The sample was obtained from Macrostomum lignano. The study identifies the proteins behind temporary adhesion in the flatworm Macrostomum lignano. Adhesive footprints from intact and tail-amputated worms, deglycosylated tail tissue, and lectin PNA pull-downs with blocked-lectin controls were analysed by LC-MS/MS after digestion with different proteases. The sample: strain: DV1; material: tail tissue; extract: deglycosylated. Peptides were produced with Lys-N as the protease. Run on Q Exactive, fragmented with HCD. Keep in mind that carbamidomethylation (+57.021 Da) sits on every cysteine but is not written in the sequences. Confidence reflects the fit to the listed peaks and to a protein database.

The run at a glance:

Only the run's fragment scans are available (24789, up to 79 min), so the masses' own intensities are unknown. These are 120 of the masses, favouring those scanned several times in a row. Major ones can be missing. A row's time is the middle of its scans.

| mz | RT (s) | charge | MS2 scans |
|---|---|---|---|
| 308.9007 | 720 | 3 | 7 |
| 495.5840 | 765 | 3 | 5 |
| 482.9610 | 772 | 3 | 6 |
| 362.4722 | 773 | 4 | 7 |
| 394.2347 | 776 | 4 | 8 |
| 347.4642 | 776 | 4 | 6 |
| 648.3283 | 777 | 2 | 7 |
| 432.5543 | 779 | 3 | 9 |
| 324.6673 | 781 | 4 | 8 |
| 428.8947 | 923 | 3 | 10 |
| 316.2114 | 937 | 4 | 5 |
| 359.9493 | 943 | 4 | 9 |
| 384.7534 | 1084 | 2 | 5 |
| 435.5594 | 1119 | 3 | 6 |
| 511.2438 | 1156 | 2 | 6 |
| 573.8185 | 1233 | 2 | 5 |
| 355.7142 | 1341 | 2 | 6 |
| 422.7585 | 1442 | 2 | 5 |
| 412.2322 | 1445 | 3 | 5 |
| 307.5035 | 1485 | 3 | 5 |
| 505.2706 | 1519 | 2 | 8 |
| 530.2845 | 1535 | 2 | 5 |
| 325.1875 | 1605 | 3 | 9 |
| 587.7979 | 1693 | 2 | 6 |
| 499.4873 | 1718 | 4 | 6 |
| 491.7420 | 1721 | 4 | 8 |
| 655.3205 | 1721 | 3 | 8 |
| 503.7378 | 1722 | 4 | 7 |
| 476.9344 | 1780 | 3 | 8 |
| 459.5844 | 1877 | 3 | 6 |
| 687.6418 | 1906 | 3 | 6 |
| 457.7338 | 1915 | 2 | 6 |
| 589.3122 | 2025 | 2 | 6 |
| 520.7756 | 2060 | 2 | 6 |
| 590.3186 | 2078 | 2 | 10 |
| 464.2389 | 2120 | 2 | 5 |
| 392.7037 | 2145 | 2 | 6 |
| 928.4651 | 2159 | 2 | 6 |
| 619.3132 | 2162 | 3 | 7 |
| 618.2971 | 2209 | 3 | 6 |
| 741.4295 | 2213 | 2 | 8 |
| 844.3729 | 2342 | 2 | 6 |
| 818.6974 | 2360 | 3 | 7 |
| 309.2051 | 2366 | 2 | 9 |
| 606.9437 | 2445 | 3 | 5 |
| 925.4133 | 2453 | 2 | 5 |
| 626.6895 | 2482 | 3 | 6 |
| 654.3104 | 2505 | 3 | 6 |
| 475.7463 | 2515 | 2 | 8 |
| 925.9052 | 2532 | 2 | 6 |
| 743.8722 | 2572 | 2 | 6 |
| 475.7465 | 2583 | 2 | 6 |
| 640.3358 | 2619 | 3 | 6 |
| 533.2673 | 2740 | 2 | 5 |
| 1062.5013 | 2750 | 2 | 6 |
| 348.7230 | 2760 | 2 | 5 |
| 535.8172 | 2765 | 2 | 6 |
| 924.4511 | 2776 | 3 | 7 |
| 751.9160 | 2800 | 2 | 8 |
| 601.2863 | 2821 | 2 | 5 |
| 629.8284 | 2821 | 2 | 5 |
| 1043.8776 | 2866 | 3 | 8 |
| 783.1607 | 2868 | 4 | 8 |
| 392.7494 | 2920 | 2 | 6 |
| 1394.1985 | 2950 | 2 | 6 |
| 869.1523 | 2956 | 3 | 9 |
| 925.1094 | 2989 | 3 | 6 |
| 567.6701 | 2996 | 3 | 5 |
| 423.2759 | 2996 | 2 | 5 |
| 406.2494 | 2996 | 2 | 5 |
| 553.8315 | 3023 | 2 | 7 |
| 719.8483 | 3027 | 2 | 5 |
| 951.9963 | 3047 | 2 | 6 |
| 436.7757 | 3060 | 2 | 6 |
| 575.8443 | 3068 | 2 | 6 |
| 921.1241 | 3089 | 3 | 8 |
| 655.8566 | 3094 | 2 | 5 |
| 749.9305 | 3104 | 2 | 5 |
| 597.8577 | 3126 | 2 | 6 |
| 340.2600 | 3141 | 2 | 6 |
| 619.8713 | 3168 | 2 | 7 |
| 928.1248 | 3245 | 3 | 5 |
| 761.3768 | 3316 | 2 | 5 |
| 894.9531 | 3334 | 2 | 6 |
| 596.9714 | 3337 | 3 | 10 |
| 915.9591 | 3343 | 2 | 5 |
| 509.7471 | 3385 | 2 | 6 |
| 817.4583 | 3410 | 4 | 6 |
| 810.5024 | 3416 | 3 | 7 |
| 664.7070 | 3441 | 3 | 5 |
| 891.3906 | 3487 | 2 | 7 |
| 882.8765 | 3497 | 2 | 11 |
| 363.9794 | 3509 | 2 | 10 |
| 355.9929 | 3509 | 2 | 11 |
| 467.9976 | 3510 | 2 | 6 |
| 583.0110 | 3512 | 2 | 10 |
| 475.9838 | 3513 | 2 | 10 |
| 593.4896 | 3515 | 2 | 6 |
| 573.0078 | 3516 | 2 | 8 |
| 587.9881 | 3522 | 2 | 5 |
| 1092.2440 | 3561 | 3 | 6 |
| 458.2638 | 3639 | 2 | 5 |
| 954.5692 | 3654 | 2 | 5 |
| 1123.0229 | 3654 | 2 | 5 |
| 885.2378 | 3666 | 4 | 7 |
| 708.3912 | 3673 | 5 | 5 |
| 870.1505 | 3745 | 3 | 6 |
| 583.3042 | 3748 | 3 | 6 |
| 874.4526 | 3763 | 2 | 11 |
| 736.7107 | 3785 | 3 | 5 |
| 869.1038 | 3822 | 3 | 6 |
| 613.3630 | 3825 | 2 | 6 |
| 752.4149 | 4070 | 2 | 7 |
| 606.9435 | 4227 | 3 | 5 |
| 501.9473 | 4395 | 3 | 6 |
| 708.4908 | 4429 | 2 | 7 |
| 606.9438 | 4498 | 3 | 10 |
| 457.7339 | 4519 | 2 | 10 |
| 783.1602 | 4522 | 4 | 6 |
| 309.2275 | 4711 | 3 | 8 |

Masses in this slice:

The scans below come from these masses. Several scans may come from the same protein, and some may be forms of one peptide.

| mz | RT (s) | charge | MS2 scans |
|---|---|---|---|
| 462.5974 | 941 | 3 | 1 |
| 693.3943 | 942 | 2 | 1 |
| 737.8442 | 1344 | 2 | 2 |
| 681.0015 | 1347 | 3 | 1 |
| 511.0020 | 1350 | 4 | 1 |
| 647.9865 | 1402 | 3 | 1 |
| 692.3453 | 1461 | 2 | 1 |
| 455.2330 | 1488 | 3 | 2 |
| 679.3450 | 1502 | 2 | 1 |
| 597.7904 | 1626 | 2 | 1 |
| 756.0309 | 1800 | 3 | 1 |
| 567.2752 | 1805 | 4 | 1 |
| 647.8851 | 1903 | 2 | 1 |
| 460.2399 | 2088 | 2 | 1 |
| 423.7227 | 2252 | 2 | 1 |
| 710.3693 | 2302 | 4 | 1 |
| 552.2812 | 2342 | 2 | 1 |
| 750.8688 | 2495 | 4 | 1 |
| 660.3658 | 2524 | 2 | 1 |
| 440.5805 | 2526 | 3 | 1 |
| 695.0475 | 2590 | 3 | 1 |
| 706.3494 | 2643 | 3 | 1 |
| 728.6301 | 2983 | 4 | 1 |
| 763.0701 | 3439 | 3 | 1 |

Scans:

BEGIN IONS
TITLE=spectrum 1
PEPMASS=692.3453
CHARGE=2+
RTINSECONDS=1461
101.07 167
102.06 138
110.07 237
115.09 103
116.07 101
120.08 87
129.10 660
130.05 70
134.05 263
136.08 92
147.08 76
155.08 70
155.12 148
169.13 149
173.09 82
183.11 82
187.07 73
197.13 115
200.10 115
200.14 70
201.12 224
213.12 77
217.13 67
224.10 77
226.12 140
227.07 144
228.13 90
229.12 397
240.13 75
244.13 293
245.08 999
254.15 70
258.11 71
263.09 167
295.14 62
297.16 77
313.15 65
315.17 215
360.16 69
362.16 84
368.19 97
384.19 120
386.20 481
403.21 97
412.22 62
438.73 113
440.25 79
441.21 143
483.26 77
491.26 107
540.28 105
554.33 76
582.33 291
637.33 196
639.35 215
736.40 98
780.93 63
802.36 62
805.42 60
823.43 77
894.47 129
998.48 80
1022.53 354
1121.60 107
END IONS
Ions assigned: y1 = 134.05, y2 = 263.09, y3 = 362.16, y8 = 802.36, y10 = 998.48, b2 = 244.13, b3 = 315.17, b4 = 386.20, b5 = 483.26, b6 = 582.33, b7 = 639.35, b8 = 736.40, b9 = 823.43, b9++ = 412.22, b10 = 894.47, b11 = 1022.53, b12 = 1121.60, y2-H2O = 245.08, b2-H2O = 226.12, b3-H2O = 297.16, b4-H2O = 368.19, b9-H2O = 805.42, b9-H2O++ = 403.21, b10-H2O++ = 438.73, a6 = 554.33, internal-GP = 155.08, internal-PV-CO = 169.13, internal-DA = 187.07, internal-PV = 197.13, internal-AQ = 200.10, internal-QV-CO = 200.14, internal-VE-CO = 201.12, internal-QV = 228.13, internal-VE = 229.12, internal-AAP = 240.13, internal-PVG = 254.15, internal-DAA = 258.11, internal-GPSA = 313.15, internal-PSAQ = 384.19, Imm-Q = 101.07, Imm-E = 102.06
Suggested sequence: KDAAPVGPSAQVED (confidence 99%)
From: non-specific serine/threonine protein kinase (BOX15_Mlig034205g3, A0A267EX76)

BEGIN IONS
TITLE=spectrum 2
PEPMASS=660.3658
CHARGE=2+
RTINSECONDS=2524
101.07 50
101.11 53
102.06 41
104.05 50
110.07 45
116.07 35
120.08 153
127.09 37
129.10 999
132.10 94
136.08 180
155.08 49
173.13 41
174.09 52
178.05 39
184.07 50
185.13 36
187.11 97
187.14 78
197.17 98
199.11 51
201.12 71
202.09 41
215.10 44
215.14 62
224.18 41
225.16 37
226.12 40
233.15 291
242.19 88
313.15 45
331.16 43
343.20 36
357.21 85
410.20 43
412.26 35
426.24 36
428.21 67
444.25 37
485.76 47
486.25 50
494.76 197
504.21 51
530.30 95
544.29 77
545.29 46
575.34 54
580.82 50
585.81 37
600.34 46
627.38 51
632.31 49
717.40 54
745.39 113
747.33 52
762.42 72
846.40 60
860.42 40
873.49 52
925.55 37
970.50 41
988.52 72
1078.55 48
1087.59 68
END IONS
Ions assigned: y1 = 132.10, y2 = 233.15, y5 = 575.34, y10 = 1078.55, b2 = 242.19, b3 = 357.21, b6 = 632.31, b7 = 745.39, b8 = 873.49, b9 = 988.52, b9++ = 494.76, b10 = 1087.59, b10++ = 544.29, y2-H2O = 215.14, b2-H2O = 224.18, b2-NH3 = 225.16, b9-H2O = 970.50, b9-H2O++ = 485.76, b9-NH3++ = 486.25, b11-H2O++ = 585.81, a1 = 101.11, a7 = 717.40, internal-KDV = 343.20, internal-KDVT = 444.25, Imm-M = 104.05
Suggested sequence: KLDMSGLKDVTI (confidence 98%)
From: non-specific serine/threonine protein kinase (BOX15_Mlig034205g3, A0A267EX76)

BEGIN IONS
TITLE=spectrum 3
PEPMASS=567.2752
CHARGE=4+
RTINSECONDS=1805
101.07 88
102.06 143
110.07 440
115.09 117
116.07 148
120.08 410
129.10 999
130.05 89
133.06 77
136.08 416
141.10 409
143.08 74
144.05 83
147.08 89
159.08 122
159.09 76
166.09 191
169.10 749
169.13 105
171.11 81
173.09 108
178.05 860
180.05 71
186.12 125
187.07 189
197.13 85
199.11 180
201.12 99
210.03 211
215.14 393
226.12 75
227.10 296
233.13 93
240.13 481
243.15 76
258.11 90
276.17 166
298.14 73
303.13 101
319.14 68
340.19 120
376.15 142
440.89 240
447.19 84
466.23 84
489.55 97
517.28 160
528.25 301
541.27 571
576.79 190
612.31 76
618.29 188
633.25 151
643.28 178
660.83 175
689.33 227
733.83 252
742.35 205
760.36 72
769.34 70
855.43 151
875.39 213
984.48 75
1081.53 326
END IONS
Ions assigned: y2 = 276.17, y4 = 528.25, y5 = 643.28, y6 = 742.35, y7 = 855.43, y8 = 984.48, y9 = 1081.53, y9++ = 541.27, y10++ = 576.79, y11++ = 612.31, y12++ = 660.83, y12+++ = 440.89, b2 = 243.15, b5 = 618.29, b6 = 689.33, b7 = 760.36, b8 = 875.39, y1-H2O = 102.06, b2-NH3 = 226.12, internal-APA = 240.13, internal-DAA = 258.11, internal-APE = 298.14, internal-PEI = 340.19, internal-PYD = 376.15, internal-PYDA = 447.19, internal-PAAPE = 466.23, internal-PYDAAD = 633.25, Imm-H = 110.07, Imm-Y = 136.08
Suggested sequence: KNPYDAADAPAAPEIVDHDRT (confidence 99%)
From: non-specific serine/threonine protein kinase (BOX15_Mlig034205g3, A0A267EX76)

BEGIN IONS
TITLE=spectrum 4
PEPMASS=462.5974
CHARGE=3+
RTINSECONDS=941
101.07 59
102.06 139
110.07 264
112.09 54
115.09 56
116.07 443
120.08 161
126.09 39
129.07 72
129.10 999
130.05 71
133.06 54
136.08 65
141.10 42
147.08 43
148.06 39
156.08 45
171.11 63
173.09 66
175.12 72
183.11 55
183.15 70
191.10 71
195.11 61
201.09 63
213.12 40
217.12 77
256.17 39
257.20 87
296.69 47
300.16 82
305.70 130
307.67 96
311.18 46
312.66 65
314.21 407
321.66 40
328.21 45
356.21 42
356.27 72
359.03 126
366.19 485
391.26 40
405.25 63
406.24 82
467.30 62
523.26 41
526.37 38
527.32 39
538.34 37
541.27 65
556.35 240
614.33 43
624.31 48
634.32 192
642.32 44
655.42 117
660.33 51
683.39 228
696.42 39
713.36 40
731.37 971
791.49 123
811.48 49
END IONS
Ions assigned: y2 = 191.10, y6 = 634.32, y7 = 731.37, y7++ = 366.19, b2 = 257.20, b2++ = 129.10, b3 = 356.27, b5 = 556.35, b6 = 655.42, b6++ = 328.21, b8++ = 405.25, y2-H2O = 173.09, y7-H2O = 713.36, b5-H2O = 538.34, internal-VA = 171.11, internal-AE = 201.09, internal-VAE = 300.16, internal-PGR = 311.18, internal-PGRET = 541.27, internal-PGRETT = 642.32, Imm-E = 102.06, Imm-R-NH3 = 112.09
Suggested sequence: KKVAEVPGRETTA (confidence 99%)
From: non-specific serine/threonine protein kinase (BOX15_Mlig034205g3, A0A267EX76)

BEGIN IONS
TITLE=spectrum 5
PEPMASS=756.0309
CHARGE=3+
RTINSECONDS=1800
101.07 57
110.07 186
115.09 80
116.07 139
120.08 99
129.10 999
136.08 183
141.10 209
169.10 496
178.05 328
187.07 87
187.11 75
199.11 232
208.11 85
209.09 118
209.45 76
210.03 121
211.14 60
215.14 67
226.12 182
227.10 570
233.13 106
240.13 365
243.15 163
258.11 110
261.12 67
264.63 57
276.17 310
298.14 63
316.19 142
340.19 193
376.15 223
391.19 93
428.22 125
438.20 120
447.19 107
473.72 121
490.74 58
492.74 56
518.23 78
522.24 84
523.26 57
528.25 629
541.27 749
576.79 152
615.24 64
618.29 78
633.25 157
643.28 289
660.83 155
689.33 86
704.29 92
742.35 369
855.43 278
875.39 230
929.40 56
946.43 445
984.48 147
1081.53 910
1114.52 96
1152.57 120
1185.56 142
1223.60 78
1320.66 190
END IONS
The same neutral mass as scan 3, at another charge and at about the same time. The peaks in common include scan 3's y5, y6, y7, y8, y9, y9++, y10++ and y12++.
Ions assigned: y2 = 276.17, y3 = 391.19, y4 = 528.25, y4++ = 264.63, y5 = 643.28, y6 = 742.35, y7 = 855.43, y7++ = 428.22, y8 = 984.48, y8++ = 492.74, y9 = 1081.53, y9++ = 541.27, y10 = 1152.57, y10++ = 576.79, y11 = 1223.60, y12 = 1320.66, y12++ = 660.83, b2 = 243.15, b5 = 618.29, b6 = 689.33, b8 = 875.39, b8++ = 438.20, b9 = 946.43, b9++ = 473.72, b10++ = 522.24, b11 = 1114.52, b12 = 1185.56, b2-NH3 = 226.12, b9-NH3 = 929.40, internal-AP-CO = 141.10, internal-AP = 169.10, internal-DA = 187.07, internal-PE-CO = 199.11, internal-PE-H2O = 209.09, internal-PE = 227.10, internal-PY-CO = 233.13, internal-APA = 240.13, internal-DAA = 258.11, internal-PY = 261.12, internal-APE = 298.14, internal-PEI = 340.19, internal-PYD = 376.15, internal-PYDA = 447.19, internal-PYDAA = 518.23, internal-PYDAAD = 633.25, Imm-H = 110.07, Imm-Y = 136.08
Suggested sequence: KNPYDAADAPAAPEIVDHDRT (confidence 99%)
From: non-specific serine/threonine protein kinase (BOX15_Mlig034205g3, A0A267EX76)

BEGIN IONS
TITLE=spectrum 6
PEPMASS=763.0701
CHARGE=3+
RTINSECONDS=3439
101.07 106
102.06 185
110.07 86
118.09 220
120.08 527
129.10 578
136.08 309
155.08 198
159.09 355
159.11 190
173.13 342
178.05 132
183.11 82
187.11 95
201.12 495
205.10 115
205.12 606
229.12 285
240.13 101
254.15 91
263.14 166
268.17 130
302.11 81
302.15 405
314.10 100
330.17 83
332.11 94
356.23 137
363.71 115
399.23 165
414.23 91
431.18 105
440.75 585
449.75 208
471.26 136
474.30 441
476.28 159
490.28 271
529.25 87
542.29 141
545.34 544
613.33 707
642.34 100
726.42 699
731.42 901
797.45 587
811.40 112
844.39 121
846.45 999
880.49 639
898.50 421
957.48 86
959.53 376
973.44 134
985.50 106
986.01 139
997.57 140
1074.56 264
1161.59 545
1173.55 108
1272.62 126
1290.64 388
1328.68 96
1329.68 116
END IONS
Ions assigned: y1 = 118.09, y2 = 205.12, y4 = 474.30, y5 = 545.34, y6 = 731.42, y7 = 846.45, y8 = 959.53, y9 = 1074.56, y10 = 1161.59, y11 = 1290.64, b3 = 356.23, b4 = 471.26, b5 = 542.29, b6 = 613.33, b7 = 726.42, b7++ = 363.71, b8 = 797.45, b8++ = 399.23, b9 = 898.50, b9++ = 449.75, b10 = 997.57, b13 = 1328.68, b18++ = 985.50, y2-H2O = 187.11, y11-H2O = 1272.62, y18-H2O++ = 957.48, b2-NH3 = 240.13, b5-NH3++ = 263.14, b9-H2O = 880.49, b9-H2O++ = 440.75, b10-H2O++ = 490.28, internal-TV-CO = 173.13, internal-TV-H2O = 183.11, internal-TV = 201.12, internal-VE = 229.12, internal-DW = 302.11, internal-ESD-H2O = 314.10, internal-TVE = 330.17, internal-ESD = 332.11, internal-WAR = 414.23, internal-VESD = 431.18, internal-DWAR = 529.25, Imm-Q = 101.07, Imm-E = 102.06, Imm-W = 159.09, b18++ isotope = 986.01, b13 isotope = 1329.68
Suggested sequence: KQVDAALATVESDIDWARISV (confidence 99%)
From: non-specific serine/threonine protein kinase (BOX15_Mlig034205g3, A0A267EX76)

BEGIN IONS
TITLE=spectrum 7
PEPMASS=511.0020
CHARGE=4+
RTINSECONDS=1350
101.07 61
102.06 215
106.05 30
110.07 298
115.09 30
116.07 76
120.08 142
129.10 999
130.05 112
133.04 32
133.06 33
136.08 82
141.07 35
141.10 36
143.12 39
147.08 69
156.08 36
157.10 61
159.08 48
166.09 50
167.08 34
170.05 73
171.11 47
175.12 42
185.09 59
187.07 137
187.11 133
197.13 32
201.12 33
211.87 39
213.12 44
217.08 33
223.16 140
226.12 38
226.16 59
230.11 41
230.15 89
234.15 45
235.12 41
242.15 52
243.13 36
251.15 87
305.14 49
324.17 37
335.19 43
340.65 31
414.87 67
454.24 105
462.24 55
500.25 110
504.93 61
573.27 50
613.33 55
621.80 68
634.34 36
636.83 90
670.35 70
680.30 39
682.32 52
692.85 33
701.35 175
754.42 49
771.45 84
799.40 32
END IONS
Ions assigned: y1 = 106.05, y2 = 234.15, y3 = 335.19, y6 = 634.34, y11++ = 573.27, y12++ = 621.80, y12+++ = 414.87, b5 = 500.25, b6 = 613.33, b7 = 670.35, b8 = 799.40, b2-NH3 = 226.12, Imm-E = 102.06, Imm-H = 110.07
Suggested sequence: KNEAGLGEPSEASHAVETKS (confidence 90%)
From: non-specific serine/threonine protein kinase (BOX15_Mlig034205g3, A0A267EX76)

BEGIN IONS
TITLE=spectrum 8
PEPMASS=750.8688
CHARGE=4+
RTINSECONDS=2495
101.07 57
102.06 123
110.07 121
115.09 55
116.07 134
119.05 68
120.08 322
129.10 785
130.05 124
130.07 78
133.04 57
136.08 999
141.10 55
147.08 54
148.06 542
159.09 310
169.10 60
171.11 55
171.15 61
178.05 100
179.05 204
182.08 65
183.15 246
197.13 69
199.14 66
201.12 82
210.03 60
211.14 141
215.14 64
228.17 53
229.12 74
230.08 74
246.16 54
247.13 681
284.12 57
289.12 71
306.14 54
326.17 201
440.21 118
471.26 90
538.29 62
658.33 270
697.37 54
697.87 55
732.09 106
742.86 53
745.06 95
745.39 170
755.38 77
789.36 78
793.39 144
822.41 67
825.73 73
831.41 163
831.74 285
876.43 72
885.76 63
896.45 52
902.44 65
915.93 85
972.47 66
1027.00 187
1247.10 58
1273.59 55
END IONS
Ions assigned: y1 = 148.06, y2 = 247.13, b2 = 228.17, b5 = 471.26, b8 = 789.36, b9 = 902.44, b12++ = 658.33, b14++ = 755.38, b20++ = 1027.00, b23+++ = 793.39, b24+++ = 831.41, b25+++ = 885.76, y1-H2O = 130.05, y2-H2O = 229.12, b2-NH3 = 211.14, internal-AP-CO = 141.10, internal-AP = 169.10, internal-VV-CO = 171.15, internal-VV = 199.14, internal-DN = 230.08, internal-PID = 326.17, internal-PIDN = 440.21, Imm-E = 102.06, Imm-C(cam) = 133.04, Imm-Y = 136.08, Imm-W = 159.09, b24+++ isotope = 831.74
Suggested sequence: KVGADSCALAWRPPKDDGGAPIDNYVVE (confidence 90%)
From: non-specific serine/threonine protein kinase (BOX15_Mlig034205g3, A0A267EX76)

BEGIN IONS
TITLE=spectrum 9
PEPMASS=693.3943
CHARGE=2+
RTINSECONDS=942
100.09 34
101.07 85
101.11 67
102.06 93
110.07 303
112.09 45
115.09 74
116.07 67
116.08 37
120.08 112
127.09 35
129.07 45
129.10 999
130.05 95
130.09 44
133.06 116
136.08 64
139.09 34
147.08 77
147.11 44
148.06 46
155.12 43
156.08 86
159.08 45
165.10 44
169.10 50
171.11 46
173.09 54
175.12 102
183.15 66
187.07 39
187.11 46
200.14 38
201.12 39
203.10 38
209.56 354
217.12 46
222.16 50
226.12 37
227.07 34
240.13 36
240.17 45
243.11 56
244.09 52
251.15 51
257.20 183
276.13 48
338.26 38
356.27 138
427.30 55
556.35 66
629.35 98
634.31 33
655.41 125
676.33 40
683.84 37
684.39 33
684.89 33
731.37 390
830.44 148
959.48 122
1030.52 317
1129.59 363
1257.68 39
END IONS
Same neutral mass as scan 4, in a different charge state and at about the same time. Recurring here: that scan's b2, b3, b5, b6, y6 and y7.
Ions assigned: y6 = 634.31, y7 = 731.37, y8 = 830.44, y9 = 959.48, y10 = 1030.52, y11 = 1129.59, y12 = 1257.68, y12++ = 629.35, b2 = 257.20, b3 = 356.27, b4 = 427.30, b5 = 556.35, b6 = 655.41, y2-H2O = 173.09, b2-NH3 = 240.17, b3-H2O = 338.26, a1 = 101.11, p-H2O++ = 684.39, Imm-E = 102.06, Imm-R-NH3 = 112.09
Suggested sequence: KKVAEVPGRETTA (confidence 99%)
From: non-specific serine/threonine protein kinase (BOX15_Mlig034205g3, A0A267EX76)

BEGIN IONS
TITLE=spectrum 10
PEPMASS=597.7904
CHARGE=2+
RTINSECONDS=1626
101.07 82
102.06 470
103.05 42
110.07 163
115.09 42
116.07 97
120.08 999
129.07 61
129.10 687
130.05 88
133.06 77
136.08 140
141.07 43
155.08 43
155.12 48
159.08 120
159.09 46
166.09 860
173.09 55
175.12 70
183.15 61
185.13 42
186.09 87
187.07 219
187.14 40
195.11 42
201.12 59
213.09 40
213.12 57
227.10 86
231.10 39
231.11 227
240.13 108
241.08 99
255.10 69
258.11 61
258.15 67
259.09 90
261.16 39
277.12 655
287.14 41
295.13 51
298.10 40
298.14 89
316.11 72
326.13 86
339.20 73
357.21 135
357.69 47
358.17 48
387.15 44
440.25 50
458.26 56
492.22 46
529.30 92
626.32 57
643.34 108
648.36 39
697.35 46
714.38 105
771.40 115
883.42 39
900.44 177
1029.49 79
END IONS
Ions assigned: y1 = 166.09, y2 = 295.13, b2 = 258.15, b3 = 357.21, b4 = 458.26, b5 = 529.30, b6 = 643.34, b7 = 714.38, b7++ = 357.69, b8 = 771.40, b9 = 900.44, b10 = 1029.49, y2-H2O = 277.12, b2-H2O = 240.13, b3-H2O = 339.20, b4-H2O = 440.25, b6-NH3 = 626.32, b7-NH3 = 697.35, b9-NH3 = 883.42, internal-AG-CO = 101.07, internal-AG = 129.07, internal-TA-H2O = 155.08, internal-GE-CO = 159.08, internal-TA = 173.09, internal-AN = 186.09, internal-GE = 187.07, internal-VT = 201.12, internal-EE-CO = 231.10, internal-EE-H2O = 241.08, internal-AGE = 258.11, internal-EE = 259.09, internal-TAN = 287.14, internal-GEE-H2O = 298.10, internal-GEE = 316.11, internal-TANA = 358.17, internal-AGEE = 387.15, Imm-E = 102.06, Imm-F = 120.08
Suggested sequence: KEVTANAGEEF (confidence 90%)
From: non-specific serine/threonine protein kinase (BOX15_Mlig034205g3, A0A267EX76)

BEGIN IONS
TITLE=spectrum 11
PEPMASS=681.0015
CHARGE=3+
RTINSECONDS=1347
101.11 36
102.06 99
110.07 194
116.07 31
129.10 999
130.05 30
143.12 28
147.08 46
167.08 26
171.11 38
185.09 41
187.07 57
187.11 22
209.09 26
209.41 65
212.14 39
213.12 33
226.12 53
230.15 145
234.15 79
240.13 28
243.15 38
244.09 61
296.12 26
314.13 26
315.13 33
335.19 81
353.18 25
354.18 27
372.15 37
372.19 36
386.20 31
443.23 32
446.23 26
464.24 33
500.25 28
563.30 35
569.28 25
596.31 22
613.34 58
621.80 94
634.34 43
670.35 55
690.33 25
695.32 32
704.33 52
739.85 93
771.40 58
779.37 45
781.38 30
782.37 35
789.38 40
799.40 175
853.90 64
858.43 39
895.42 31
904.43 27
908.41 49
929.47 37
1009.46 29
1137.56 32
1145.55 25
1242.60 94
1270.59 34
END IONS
Same neutral mass as scan 7, in a different charge state and at about the same time. Recurring here: that scan's b5, b6, b7, b8, y2, y3, y6 and y12++.
Ions assigned: y2 = 234.15, y3 = 335.19, y4 = 464.24, y5 = 563.30, y6 = 634.34, y7 = 771.40, y7++ = 386.20, y8 = 858.43, y9 = 929.47, y11 = 1145.55, y12 = 1242.60, y12++ = 621.80, b2 = 243.15, b3 = 372.19, b4 = 443.23, b5 = 500.25, b6 = 613.34, b7 = 670.35, b8 = 799.40, b13 = 1270.59, b14++ = 704.33, b15++ = 739.85, b16++ = 789.38, b17++ = 853.90, b18++ = 904.43, y4-H2O = 446.23, b2-NH3 = 226.12, b3-H2O = 354.18, b6-NH3 = 596.31, b8-H2O = 781.38, b8-NH3 = 782.37, b14-H2O++ = 695.32, b18-H2O++ = 895.42, a1 = 101.11, internal-GL-CO = 143.12, internal-PS-H2O = 167.08, internal-GL = 171.11, internal-PS = 185.09, internal-GE = 187.07, internal-TK-H2O = 212.14, internal-TK = 230.15, internal-NE = 244.09, internal-EPS-H2O = 296.12, internal-EPS = 314.13, internal-NEA = 315.13, internal-NEAG = 372.15, Imm-E = 102.06, Imm-H = 110.07
Suggested sequence: KNEAGLGEPSEASHAVETKS (confidence 99%)
From: non-specific serine/threonine protein kinase (BOX15_Mlig034205g3, A0A267EX76)

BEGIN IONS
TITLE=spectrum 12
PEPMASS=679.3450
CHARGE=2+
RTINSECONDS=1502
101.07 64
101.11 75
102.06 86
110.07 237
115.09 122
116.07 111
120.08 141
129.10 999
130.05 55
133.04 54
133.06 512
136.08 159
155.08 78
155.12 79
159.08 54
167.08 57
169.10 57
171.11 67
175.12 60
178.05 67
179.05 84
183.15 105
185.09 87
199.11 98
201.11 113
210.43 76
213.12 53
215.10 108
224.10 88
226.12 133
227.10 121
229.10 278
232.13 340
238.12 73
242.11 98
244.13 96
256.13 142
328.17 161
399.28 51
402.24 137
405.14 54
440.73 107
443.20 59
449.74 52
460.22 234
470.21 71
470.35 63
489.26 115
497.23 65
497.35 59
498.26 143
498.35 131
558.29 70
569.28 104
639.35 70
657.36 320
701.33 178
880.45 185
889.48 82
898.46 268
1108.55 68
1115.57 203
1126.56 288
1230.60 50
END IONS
Ions assigned: y1 = 133.06, y2 = 232.13, y4 = 460.22, y7 = 701.33, b4 = 402.24, b7 = 657.36, b10 = 898.46, b10++ = 449.74, b11++ = 498.26, b12 = 1126.56, y2-NH3 = 215.10, y4-NH3 = 443.20, b2-NH3 = 213.12, b7-H2O = 639.35, b10-H2O = 880.45, b10-H2O++ = 440.73, b11-H2O++ = 489.26, b12-H2O = 1108.55, a1 = 101.11, internal-PGS-H2O = 224.10, internal-APG = 226.12, internal-APS-H2O = 238.12, internal-PGS = 242.11, internal-APS = 256.13, internal-PMV = 328.17, internal-PGSPM = 470.21, internal-PSAPGS = 497.23, internal-PGSPMV = 569.28
Suggested sequence: KTTAPSAPGSPMVN (confidence 90%)
From: non-specific serine/threonine protein kinase (BOX15_Mlig034205g3, A0A267EX76)

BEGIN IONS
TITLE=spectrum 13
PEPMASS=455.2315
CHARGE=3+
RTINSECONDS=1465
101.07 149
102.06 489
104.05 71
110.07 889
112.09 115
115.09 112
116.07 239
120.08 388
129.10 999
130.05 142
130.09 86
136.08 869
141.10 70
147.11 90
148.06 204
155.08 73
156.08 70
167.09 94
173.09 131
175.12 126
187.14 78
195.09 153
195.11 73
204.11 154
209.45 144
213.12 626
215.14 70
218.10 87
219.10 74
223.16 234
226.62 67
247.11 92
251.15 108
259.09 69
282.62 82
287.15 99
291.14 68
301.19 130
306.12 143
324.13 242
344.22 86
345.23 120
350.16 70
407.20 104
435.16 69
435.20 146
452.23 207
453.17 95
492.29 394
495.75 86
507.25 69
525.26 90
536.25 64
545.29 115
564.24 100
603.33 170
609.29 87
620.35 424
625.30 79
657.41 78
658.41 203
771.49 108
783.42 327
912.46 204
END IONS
Ions assigned: y3 = 345.23, y4 = 492.29, y5 = 620.35, y6 = 783.42, y7 = 912.46, y8++ = 525.26, b4 = 452.23, b4++ = 226.62, b5++ = 291.14, y5-NH3 = 603.33, y10-H2O++ = 609.29, b4-NH3 = 435.20, b4-NH3++ = 218.10, b5-NH3 = 564.24, b5-NH3++ = 282.62, internal-GH-CO = 167.09, internal-GH = 195.09, internal-EGH-H2O = 306.12, internal-EGH = 324.13, internal-EGHE = 453.17, Imm-Q = 101.07, Imm-E = 102.06, Imm-H = 110.07, Imm-R-NH3 = 112.09, Imm-F = 120.08, Imm-Y = 136.08
Suggested sequence: KEGHEYQFRVA (confidence 99%)
From: non-specific serine/threonine protein kinase (BOX15_Mlig034205g3, A0A267EX76)

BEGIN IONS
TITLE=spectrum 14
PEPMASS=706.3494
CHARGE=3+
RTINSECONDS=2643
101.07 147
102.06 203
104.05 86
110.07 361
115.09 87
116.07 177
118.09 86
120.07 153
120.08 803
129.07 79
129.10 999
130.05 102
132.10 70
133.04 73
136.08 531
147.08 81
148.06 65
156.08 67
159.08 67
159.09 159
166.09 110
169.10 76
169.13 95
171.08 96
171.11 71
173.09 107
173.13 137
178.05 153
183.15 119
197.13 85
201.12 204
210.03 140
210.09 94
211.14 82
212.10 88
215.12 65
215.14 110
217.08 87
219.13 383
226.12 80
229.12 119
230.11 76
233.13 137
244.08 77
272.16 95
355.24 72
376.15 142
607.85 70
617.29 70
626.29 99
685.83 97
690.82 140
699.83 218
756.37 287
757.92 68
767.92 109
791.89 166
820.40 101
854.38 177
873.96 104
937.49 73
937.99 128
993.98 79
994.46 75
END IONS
Ions assigned: y1 = 118.09, y2 = 219.13, b7 = 854.38, b11++ = 626.29, b12++ = 699.83, b13++ = 756.37, b14++ = 791.89, b15++ = 820.40, y2-H2O = 201.12, y3-H2O = 272.16, b2-NH3 = 169.10, b11-H2O++ = 617.29, b12-H2O++ = 690.82, internal-AGT-H2O = 212.10, internal-AGT = 230.11, Imm-E = 102.06, Imm-H = 110.07, Imm-F = 120.08, Imm-W = 159.09
Suggested sequence: KGSEEWHPVNSFLAGTSATV (confidence 90%)
From: non-specific serine/threonine protein kinase (BOX15_Mlig034205g3, A0A267EX76)

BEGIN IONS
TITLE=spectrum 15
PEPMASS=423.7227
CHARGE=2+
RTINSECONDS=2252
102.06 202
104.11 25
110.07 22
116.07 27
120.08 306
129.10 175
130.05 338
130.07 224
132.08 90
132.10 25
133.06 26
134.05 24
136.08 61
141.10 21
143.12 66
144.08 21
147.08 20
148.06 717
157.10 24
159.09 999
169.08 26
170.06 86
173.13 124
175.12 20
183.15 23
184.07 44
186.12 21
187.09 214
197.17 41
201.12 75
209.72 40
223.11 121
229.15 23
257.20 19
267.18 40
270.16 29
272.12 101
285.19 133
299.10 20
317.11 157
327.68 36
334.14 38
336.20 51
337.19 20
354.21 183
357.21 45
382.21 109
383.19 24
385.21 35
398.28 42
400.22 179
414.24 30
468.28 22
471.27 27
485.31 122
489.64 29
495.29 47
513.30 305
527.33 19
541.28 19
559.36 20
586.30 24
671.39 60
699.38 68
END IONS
Ions assigned: y1 = 148.06, y2 = 334.14, b2 = 186.12, b3 = 285.19, b4 = 400.22, b5 = 513.30, b6 = 699.38, y1-H2O = 130.05, b3-H2O = 267.18, b4-H2O = 382.21, b4-NH3 = 383.19, b5-H2O = 495.29, a3 = 257.20, a5 = 485.31, a6 = 671.39, internal-GV-CO = 129.10, internal-GV = 157.10, internal-GVD = 272.12, internal-GVDL = 385.21, Imm-E = 102.06, Imm-W = 159.09
Suggested sequence: KGVDLWE (confidence 90%)
From: non-specific serine/threonine protein kinase (BOX15_Mlig034205g3, A0A267EX76)

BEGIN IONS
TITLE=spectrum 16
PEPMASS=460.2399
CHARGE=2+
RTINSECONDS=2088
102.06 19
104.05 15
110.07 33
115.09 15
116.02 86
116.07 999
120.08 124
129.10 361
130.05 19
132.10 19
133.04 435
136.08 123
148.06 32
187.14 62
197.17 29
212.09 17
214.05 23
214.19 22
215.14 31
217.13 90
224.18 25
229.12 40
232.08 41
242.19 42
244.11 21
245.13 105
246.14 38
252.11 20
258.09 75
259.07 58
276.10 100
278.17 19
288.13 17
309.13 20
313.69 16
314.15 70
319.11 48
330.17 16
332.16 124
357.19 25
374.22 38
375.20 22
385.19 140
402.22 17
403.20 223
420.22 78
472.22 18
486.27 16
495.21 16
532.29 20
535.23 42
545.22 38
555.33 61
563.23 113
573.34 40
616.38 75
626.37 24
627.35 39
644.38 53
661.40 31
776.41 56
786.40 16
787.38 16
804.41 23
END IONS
Ions assigned: y1 = 116.07, y2 = 276.10, b2 = 242.19, b5 = 573.34, b6 = 644.38, b7 = 804.41, y2-H2O = 258.09, y5-H2O = 563.23, b2-H2O = 224.18, b5-H2O = 555.33, b5-H2O++ = 278.17, b6-H2O = 626.37, b6-NH3 = 627.35, b6-H2O++ = 313.69, b7-H2O = 786.40, b7-NH3 = 787.38, a2 = 214.19, a6 = 616.38, a7 = 776.41, internal-PFS-H2O = 314.15, internal-SAC = 319.11, internal-PFS = 332.16, internal-PFSA = 403.20, Imm-F = 120.08, Imm-C(cam) = 133.04
Suggested sequence: KLPFSACP (confidence 99%)
From: non-specific serine/threonine protein kinase (BOX15_Mlig034205g3, A0A267EX76)

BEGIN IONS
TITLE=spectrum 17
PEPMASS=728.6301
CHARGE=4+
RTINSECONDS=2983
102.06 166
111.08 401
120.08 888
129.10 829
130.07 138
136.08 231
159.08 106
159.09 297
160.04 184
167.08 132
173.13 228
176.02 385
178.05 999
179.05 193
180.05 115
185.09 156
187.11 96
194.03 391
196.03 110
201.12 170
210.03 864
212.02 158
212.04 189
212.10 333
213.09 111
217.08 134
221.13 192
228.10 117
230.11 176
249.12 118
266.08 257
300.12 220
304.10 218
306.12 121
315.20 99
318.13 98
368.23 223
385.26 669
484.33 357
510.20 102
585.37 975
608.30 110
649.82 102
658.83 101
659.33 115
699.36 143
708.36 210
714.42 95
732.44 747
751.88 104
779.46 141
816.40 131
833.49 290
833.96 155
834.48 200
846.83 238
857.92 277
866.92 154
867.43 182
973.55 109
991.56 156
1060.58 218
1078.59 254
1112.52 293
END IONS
Ions assigned: y3 = 385.26, y4 = 484.33, y5 = 585.37, y6 = 732.44, y7 = 833.49, y9 = 991.56, y10 = 1078.59, b6 = 714.42, b10++ = 608.30, b11++ = 658.83, b12++ = 708.36, b13++ = 751.88, b14++ = 816.40, b15++ = 866.92, b18+++ = 659.33, y3-NH3 = 368.23, y9-H2O = 973.55, y10-H2O = 1060.58, b11-H2O++ = 649.82, b12-H2O++ = 699.36, b15-H2O++ = 857.92, internal-GT = 159.08, internal-TV-CO = 173.13, internal-VS = 187.11, internal-TV = 201.12, internal-TQ-H2O = 212.10, internal-DT = 217.08, internal-TF-CO = 221.13, internal-TQ = 230.11, internal-TF = 249.12, internal-SET-H2O = 300.12, internal-SET = 318.13, Imm-E = 102.06, Imm-F = 120.08, Imm-W = 159.09, b15++ isotope = 867.43
Suggested sequence: KLDTQKGEWETVSETVSGTTFTVPRL via the M+2 peak (confidence 99%)
From: non-specific serine/threonine protein kinase (BOX15_Mlig034205g3, A0A267EX76)

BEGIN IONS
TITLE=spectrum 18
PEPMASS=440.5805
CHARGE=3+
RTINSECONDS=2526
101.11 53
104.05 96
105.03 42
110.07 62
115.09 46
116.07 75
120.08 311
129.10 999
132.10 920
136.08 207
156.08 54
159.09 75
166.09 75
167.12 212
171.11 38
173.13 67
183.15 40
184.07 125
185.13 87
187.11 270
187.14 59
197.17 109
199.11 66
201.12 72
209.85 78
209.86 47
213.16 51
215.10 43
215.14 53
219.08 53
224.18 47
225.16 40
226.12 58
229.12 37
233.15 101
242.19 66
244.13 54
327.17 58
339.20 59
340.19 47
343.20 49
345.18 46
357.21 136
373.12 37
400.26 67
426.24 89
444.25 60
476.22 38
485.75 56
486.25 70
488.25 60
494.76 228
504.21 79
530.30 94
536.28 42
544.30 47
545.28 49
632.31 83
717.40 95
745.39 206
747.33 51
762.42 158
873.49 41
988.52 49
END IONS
The same neutral mass as scan 2, at another charge and at about the same time. Recurring here: scan 2's b6, b7, b8, b9, b9++, b10++, y1 and y2.
Ions assigned: y1 = 132.10, y2 = 233.15, b2 = 242.19, b3 = 357.21, b4 = 488.25, b6 = 632.31, b7 = 745.39, b8 = 873.49, b9 = 988.52, b9++ = 494.76, b10++ = 544.30, y2-H2O = 215.14, b2-H2O = 224.18, b2-NH3 = 225.16, b3-H2O = 339.20, b3-NH3 = 340.19, b9-H2O++ = 485.75, b9-NH3++ = 486.25, a1 = 101.11, a7 = 717.40, internal-KDV = 343.20, internal-KDVT = 444.25, Imm-M = 104.05
Suggested sequence: KLDMSGLKDVTI (confidence 99%)
From: non-specific serine/threonine protein kinase (BOX15_Mlig034205g3, A0A267EX76)

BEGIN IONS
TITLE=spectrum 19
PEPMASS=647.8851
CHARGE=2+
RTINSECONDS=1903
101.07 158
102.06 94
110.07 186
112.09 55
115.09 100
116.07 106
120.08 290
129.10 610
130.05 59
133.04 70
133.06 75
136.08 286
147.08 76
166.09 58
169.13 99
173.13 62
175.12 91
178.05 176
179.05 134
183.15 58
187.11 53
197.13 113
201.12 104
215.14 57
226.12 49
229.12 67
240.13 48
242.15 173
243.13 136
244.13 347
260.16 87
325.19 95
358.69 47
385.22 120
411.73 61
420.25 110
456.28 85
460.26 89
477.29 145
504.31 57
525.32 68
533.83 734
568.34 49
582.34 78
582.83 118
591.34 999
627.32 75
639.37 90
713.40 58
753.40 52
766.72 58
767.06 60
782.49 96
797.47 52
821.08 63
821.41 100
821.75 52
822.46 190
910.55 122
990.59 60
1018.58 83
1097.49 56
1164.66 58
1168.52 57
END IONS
Ions assigned: y2 = 260.16, y4 = 456.28, y7 = 782.49, y8 = 910.55, y9++ = 533.83, y10++ = 591.34, b2 = 229.12, b3 = 385.22, b7++ = 420.25, b10++ = 582.34, y2-H2O = 242.15, y2-NH3 = 243.13, y9-NH3++ = 525.32, y10-NH3 = 1164.66, y10-NH3++ = 582.83, b7-NH3 = 822.46, b7-NH3++ = 411.73, b8-NH3++ = 460.26, b9-NH3 = 1018.58, a2 = 201.12, p-NH3++ = 639.37, internal-PV-CO = 169.13, internal-PV = 197.13, internal-PVQ = 325.19, Imm-Q = 101.07, Imm-R-NH3 = 112.09
Suggested sequence: IDRQGLRPVQL (confidence 99%)
From: non-specific serine/threonine protein kinase (BOX15_Mlig034205g3, A0A267EX76)

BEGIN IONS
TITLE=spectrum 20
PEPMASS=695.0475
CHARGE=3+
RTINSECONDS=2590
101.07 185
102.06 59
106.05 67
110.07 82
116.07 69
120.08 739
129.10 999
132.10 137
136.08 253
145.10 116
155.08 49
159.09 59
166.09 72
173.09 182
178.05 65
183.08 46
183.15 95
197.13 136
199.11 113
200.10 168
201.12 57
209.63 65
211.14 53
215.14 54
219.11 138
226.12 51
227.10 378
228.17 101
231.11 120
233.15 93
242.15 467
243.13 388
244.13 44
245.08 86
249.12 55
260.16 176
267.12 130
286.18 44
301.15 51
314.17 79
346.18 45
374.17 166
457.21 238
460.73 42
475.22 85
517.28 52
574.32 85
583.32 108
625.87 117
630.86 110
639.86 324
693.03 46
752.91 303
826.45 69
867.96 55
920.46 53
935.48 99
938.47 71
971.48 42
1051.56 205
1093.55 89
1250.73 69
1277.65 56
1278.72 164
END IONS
Ions assigned: y1 = 132.10, y2 = 260.16, b2 = 228.17, b11++ = 583.32, b12 = 1278.72, b12++ = 639.86, b14++ = 752.91, b15++ = 826.45, y2-H2O = 242.15, y2-NH3 = 243.13, y3-NH3 = 314.17, b2-NH3 = 211.14, b11-H2O++ = 574.32, b12-H2O++ = 630.86, b16-H2O++ = 867.96, a12 = 1250.73, internal-ATL = 286.18, internal-TAQ = 301.15, internal-PEF = 374.17, internal-PEFT = 475.22, Imm-Q = 101.07, Imm-E = 102.06, Imm-F = 120.08
Suggested sequence: KVPVRDPNSATLPEFTAQL (confidence 90%)
From: non-specific serine/threonine protein kinase (BOX15_Mlig034205g3, A0A267EX76)

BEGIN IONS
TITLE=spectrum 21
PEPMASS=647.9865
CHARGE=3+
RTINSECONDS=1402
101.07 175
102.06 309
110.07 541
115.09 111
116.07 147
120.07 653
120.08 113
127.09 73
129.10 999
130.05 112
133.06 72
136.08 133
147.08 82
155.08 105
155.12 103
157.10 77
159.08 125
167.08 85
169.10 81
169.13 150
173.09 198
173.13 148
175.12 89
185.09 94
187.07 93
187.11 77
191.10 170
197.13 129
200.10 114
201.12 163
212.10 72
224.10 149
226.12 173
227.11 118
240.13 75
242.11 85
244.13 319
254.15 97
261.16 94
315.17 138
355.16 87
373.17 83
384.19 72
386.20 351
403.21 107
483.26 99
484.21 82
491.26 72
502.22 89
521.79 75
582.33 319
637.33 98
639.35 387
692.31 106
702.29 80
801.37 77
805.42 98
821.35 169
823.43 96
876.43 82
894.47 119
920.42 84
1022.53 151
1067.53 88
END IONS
Relative to scan 1, the neutral mass is about 558.26 Da heavier. Recurring here: scan 1's b3, b4, b5, b6, b7, b9, b10 and b11. Moved by the same mass: scan 1's y1 to 692.31 (y6 here), y2 to 821.35 (y7 here), y3 to 920.42 (y8 here).
Ions assigned: y1 = 120.07, y2 = 191.10, y6 = 692.31, y7 = 821.35, y8 = 920.42, b2 = 244.13, b3 = 315.17, b4 = 386.20, b5 = 483.26, b6 = 582.33, b7 = 639.35, b9 = 823.43, b10 = 894.47, b11 = 1022.53, b17++ = 876.43, y1-H2O = 102.06, y2-H2O = 173.09, b2-H2O = 226.12, b4-NH3++ = 185.09, b9-H2O = 805.42, b9-H2O++ = 403.21, internal-GP-CO = 127.09, internal-VG-CO = 129.10, internal-GP = 155.08, internal-VG = 157.10, internal-SA = 159.08, internal-AP = 169.10, internal-PV-CO = 169.13, internal-DA = 187.07, internal-PV = 197.13, internal-AQ = 200.10, internal-GPS-H2O = 224.10, internal-AAP = 240.13, internal-GPS = 242.11, internal-PVG = 254.15, internal-DAAP = 355.16, internal-EDK = 373.17, internal-PSAQ = 384.19, internal-EDKE = 502.22, Imm-Q = 101.07
Suggested sequence: KDAAPVGPSAQVEDKEEAT (confidence 99%)
From: non-specific serine/threonine protein kinase (BOX15_Mlig034205g3, A0A267EX76)

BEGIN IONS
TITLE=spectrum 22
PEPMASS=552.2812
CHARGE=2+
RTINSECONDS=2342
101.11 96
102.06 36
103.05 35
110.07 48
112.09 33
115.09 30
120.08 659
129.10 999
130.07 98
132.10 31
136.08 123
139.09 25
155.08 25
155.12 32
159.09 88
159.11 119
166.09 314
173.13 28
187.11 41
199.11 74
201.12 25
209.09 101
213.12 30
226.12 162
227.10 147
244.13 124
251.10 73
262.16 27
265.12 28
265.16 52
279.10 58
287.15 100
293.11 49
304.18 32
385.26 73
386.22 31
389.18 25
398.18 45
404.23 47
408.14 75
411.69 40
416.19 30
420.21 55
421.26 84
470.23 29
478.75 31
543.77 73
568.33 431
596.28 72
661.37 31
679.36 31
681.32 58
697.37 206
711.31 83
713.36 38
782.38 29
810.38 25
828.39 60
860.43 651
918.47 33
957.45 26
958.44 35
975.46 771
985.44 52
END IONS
Ions assigned: y1 = 166.09, y2 = 265.16, y3 = 421.26, y4 = 568.33, y5 = 697.37, y6 = 860.43, y7 = 975.46, b2 = 244.13, b6++ = 420.21, y3-NH3 = 404.23, y5-H2O = 679.36, y7-H2O = 957.45, y7-NH3 = 958.44, b2-H2O = 226.12, b2-NH3 = 227.10, b3-H2O = 389.18, b6-NH3++ = 411.69, a1 = 101.11, p-NH3++ = 543.77, internal-DY-CO = 251.10, internal-YE-CO = 265.12, internal-DY = 279.10, internal-YE = 293.11, internal-FR = 304.18, internal-DYE = 408.14, internal-YEFR = 596.28, Imm-E = 102.06, Imm-R-NH3 = 112.09, Imm-F = 120.08, Imm-Y = 136.08
Suggested sequence: KDYEFRVF (confidence 99%)
From: non-specific serine/threonine protein kinase (BOX15_Mlig034205g3, A0A267EX76)

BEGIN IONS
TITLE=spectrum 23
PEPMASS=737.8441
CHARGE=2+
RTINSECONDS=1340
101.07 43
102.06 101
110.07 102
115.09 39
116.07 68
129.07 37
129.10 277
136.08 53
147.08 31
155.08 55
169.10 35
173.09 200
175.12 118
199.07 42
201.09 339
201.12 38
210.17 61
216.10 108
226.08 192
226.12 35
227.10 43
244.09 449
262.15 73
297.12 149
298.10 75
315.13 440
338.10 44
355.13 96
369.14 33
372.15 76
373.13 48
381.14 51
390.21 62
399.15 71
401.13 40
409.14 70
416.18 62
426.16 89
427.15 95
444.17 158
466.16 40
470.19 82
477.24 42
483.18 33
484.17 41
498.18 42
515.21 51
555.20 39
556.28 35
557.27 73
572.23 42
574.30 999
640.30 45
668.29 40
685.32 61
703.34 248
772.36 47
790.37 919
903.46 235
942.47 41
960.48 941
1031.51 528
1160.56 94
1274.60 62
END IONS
Ions assigned: y1 = 175.12, y2 = 262.15, y4 = 390.21, y5 = 477.24, y6 = 574.30, y7 = 703.34, y8 = 790.37, y9 = 903.46, y10 = 960.48, y11 = 1031.51, y12 = 1160.56, y13 = 1274.60, b2 = 201.09, b3 = 315.13, b4 = 444.17, b5 = 515.21, b6 = 572.23, b7 = 685.32, b8 = 772.36, y6-H2O = 556.28, y6-NH3 = 557.27, y10-H2O = 942.47, b3-H2O = 297.12, b3-NH3 = 298.10, b4-H2O = 426.16, b4-NH3 = 427.15, b5-NH3 = 498.18, b6-NH3 = 555.20, b7-NH3 = 668.29, a2 = 173.09, a4 = 416.18, internal-AG-CO = 101.07, internal-AG = 129.07, internal-LS = 201.12, internal-SGA = 216.10, internal-EN-H2O = 226.08, internal-EP = 227.10, internal-EN = 244.09, internal-ENE-H2O = 355.13, internal-NEAG = 372.15, internal-ENE = 373.13, Imm-E = 102.06
Suggested sequence: AENEAGLSEPSGASR (confidence 99%)
From: non-specific serine/threonine protein kinase (BOX15_Mlig034205g3, A0A267EX76)

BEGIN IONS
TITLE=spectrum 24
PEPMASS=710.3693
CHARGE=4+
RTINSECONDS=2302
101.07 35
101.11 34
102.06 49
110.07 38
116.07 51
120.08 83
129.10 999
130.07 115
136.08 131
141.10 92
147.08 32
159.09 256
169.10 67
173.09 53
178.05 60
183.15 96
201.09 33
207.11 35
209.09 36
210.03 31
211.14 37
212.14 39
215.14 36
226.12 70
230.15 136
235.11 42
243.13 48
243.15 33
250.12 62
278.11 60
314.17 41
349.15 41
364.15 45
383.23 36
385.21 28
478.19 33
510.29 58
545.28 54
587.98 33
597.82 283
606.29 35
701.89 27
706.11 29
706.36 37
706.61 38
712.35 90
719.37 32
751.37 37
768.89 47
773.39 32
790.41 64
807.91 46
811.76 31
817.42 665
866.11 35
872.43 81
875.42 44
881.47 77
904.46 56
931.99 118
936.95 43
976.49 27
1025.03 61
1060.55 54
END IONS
Ions assigned: y11++ = 597.82, y13++ = 712.35, y14++ = 768.89, y15++ = 817.42, y15+++ = 545.28, y16++ = 881.47, y16+++ = 587.98, y17++ = 931.99, y18++ = 1025.03, y19++ = 1060.55, y22+++ = 811.76, y23+++ = 866.11, b2 = 243.15, b5 = 606.29, b6 = 719.37, b7 = 790.41, b8 = 976.49, b2-NH3 = 226.12, b7-NH3 = 773.39, a1 = 101.11, p-NH3++++ = 706.11, internal-AE-CO = 173.09, internal-PI-CO = 183.15, internal-AE = 201.09, internal-YA-CO = 207.11, internal-PI = 211.14, internal-TK-H2O = 212.14, internal-LT = 215.14, internal-TK = 230.15, internal-YA = 235.11, internal-EL = 243.13, internal-NY-CO = 250.12, internal-NY = 278.11, internal-AEL = 314.17, internal-NYA = 349.15, internal-YAE = 364.15, internal-AELA = 385.21, internal-NYAE = 478.19, Imm-E = 102.06, Imm-Y = 136.08, Imm-W = 159.09, p-NH3++++ isotope = 706.36, p-NH3++++ 2nd isotope = 706.61
Suggested sequence: KNYAELAWTKPINDGGSRLTGYRVE (confidence 90%)
From: non-specific serine/threonine protein kinase (BOX15_Mlig034205g3, A0A267EX76)

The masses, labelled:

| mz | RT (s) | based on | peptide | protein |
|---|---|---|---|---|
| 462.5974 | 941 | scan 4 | KKVAEVPGRETTA | non-specific serine/threonine protein kinase (A0A267EX76) |
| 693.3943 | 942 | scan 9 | KKVAEVPGRETTA | non-specific serine/threonine protein kinase (A0A267EX76) |
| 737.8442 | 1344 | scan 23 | AENEAGLSEPSGASR | non-specific serine/threonine protein kinase (A0A267EX76) |
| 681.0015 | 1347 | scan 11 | KNEAGLGEPSEASHAVETKS | non-specific serine/threonine protein kinase (A0A267EX76) |
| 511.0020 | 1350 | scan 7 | KNEAGLGEPSEASHAVETKS | non-specific serine/threonine protein kinase (A0A267EX76) |
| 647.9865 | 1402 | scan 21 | KDAAPVGPSAQVEDKEEAT | non-specific serine/threonine protein kinase (A0A267EX76) |
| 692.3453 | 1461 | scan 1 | KDAAPVGPSAQVED | non-specific serine/threonine protein kinase (A0A267EX76) |
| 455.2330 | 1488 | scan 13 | KEGHEYQFRVA | non-specific serine/threonine protein kinase (A0A267EX76) |
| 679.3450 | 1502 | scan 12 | KTTAPSAPGSPMVN | non-specific serine/threonine protein kinase (A0A267EX76) |
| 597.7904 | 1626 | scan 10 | KEVTANAGEEF | non-specific serine/threonine protein kinase (A0A267EX76) |
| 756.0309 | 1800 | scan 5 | KNPYDAADAPAAPEIVDHDRT | non-specific serine/threonine protein kinase (A0A267EX76) |
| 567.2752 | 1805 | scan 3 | KNPYDAADAPAAPEIVDHDRT | non-specific serine/threonine protein kinase (A0A267EX76) |
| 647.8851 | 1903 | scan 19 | IDRQGLRPVQL | non-specific serine/threonine protein kinase (A0A267EX76) |
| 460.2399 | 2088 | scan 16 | KLPFSACP | non-specific serine/threonine protein kinase (A0A267EX76) |
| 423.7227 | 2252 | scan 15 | KGVDLWE | non-specific serine/threonine protein kinase (A0A267EX76) |
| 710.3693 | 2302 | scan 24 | KNYAELAWTKPINDGGSRLTGYRVE | non-specific serine/threonine protein kinase (A0A267EX76) |
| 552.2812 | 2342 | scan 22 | KDYEFRVF | non-specific serine/threonine protein kinase (A0A267EX76) |
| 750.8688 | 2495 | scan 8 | KVGADSCALAWRPPKDDGGAPIDNYVVE | non-specific serine/threonine protein kinase (A0A267EX76) |
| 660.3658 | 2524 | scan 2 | KLDMSGLKDVTI | non-specific serine/threonine protein kinase (A0A267EX76) |
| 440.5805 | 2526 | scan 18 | KLDMSGLKDVTI | non-specific serine/threonine protein kinase (A0A267EX76) |
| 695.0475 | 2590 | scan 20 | KVPVRDPNSATLPEFTAQL | non-specific serine/threonine protein kinase (A0A267EX76) |
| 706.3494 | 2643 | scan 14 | KGSEEWHPVNSFLAGTSATV | non-specific serine/threonine protein kinase (A0A267EX76) |
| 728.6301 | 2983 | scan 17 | KLDTQKGEWETVSETVSGTTFTVPRL via the M+2 peak | non-specific serine/threonine protein kinase (A0A267EX76) |
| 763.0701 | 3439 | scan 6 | KQVDAALATVESDIDWARISV | non-specific serine/threonine protein kinase (A0A267EX76) |

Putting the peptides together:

- Scans 1, 2, 3, 4, 5, 6, 7, 8, 9, 10, 11, 12, 13, 14, 15, 16, 17, 18, 19, 20, 21, 22, 23 and 24: 20 peptides of non-specific serine/threonine protein kinase (BOX15_Mlig034205g3, A0A267EX76). These scans cover residues 1734-1744, 1771-1791, 1864-1900, 1921-1941, 2070-2088, 2272-2278, 2435-2446, 2577-2596, 2746-2756, 2843-2870, 2981-2993, 3011-3044, 3048-3072, 3495-3536 and 3646-3653 of its 3914 residues.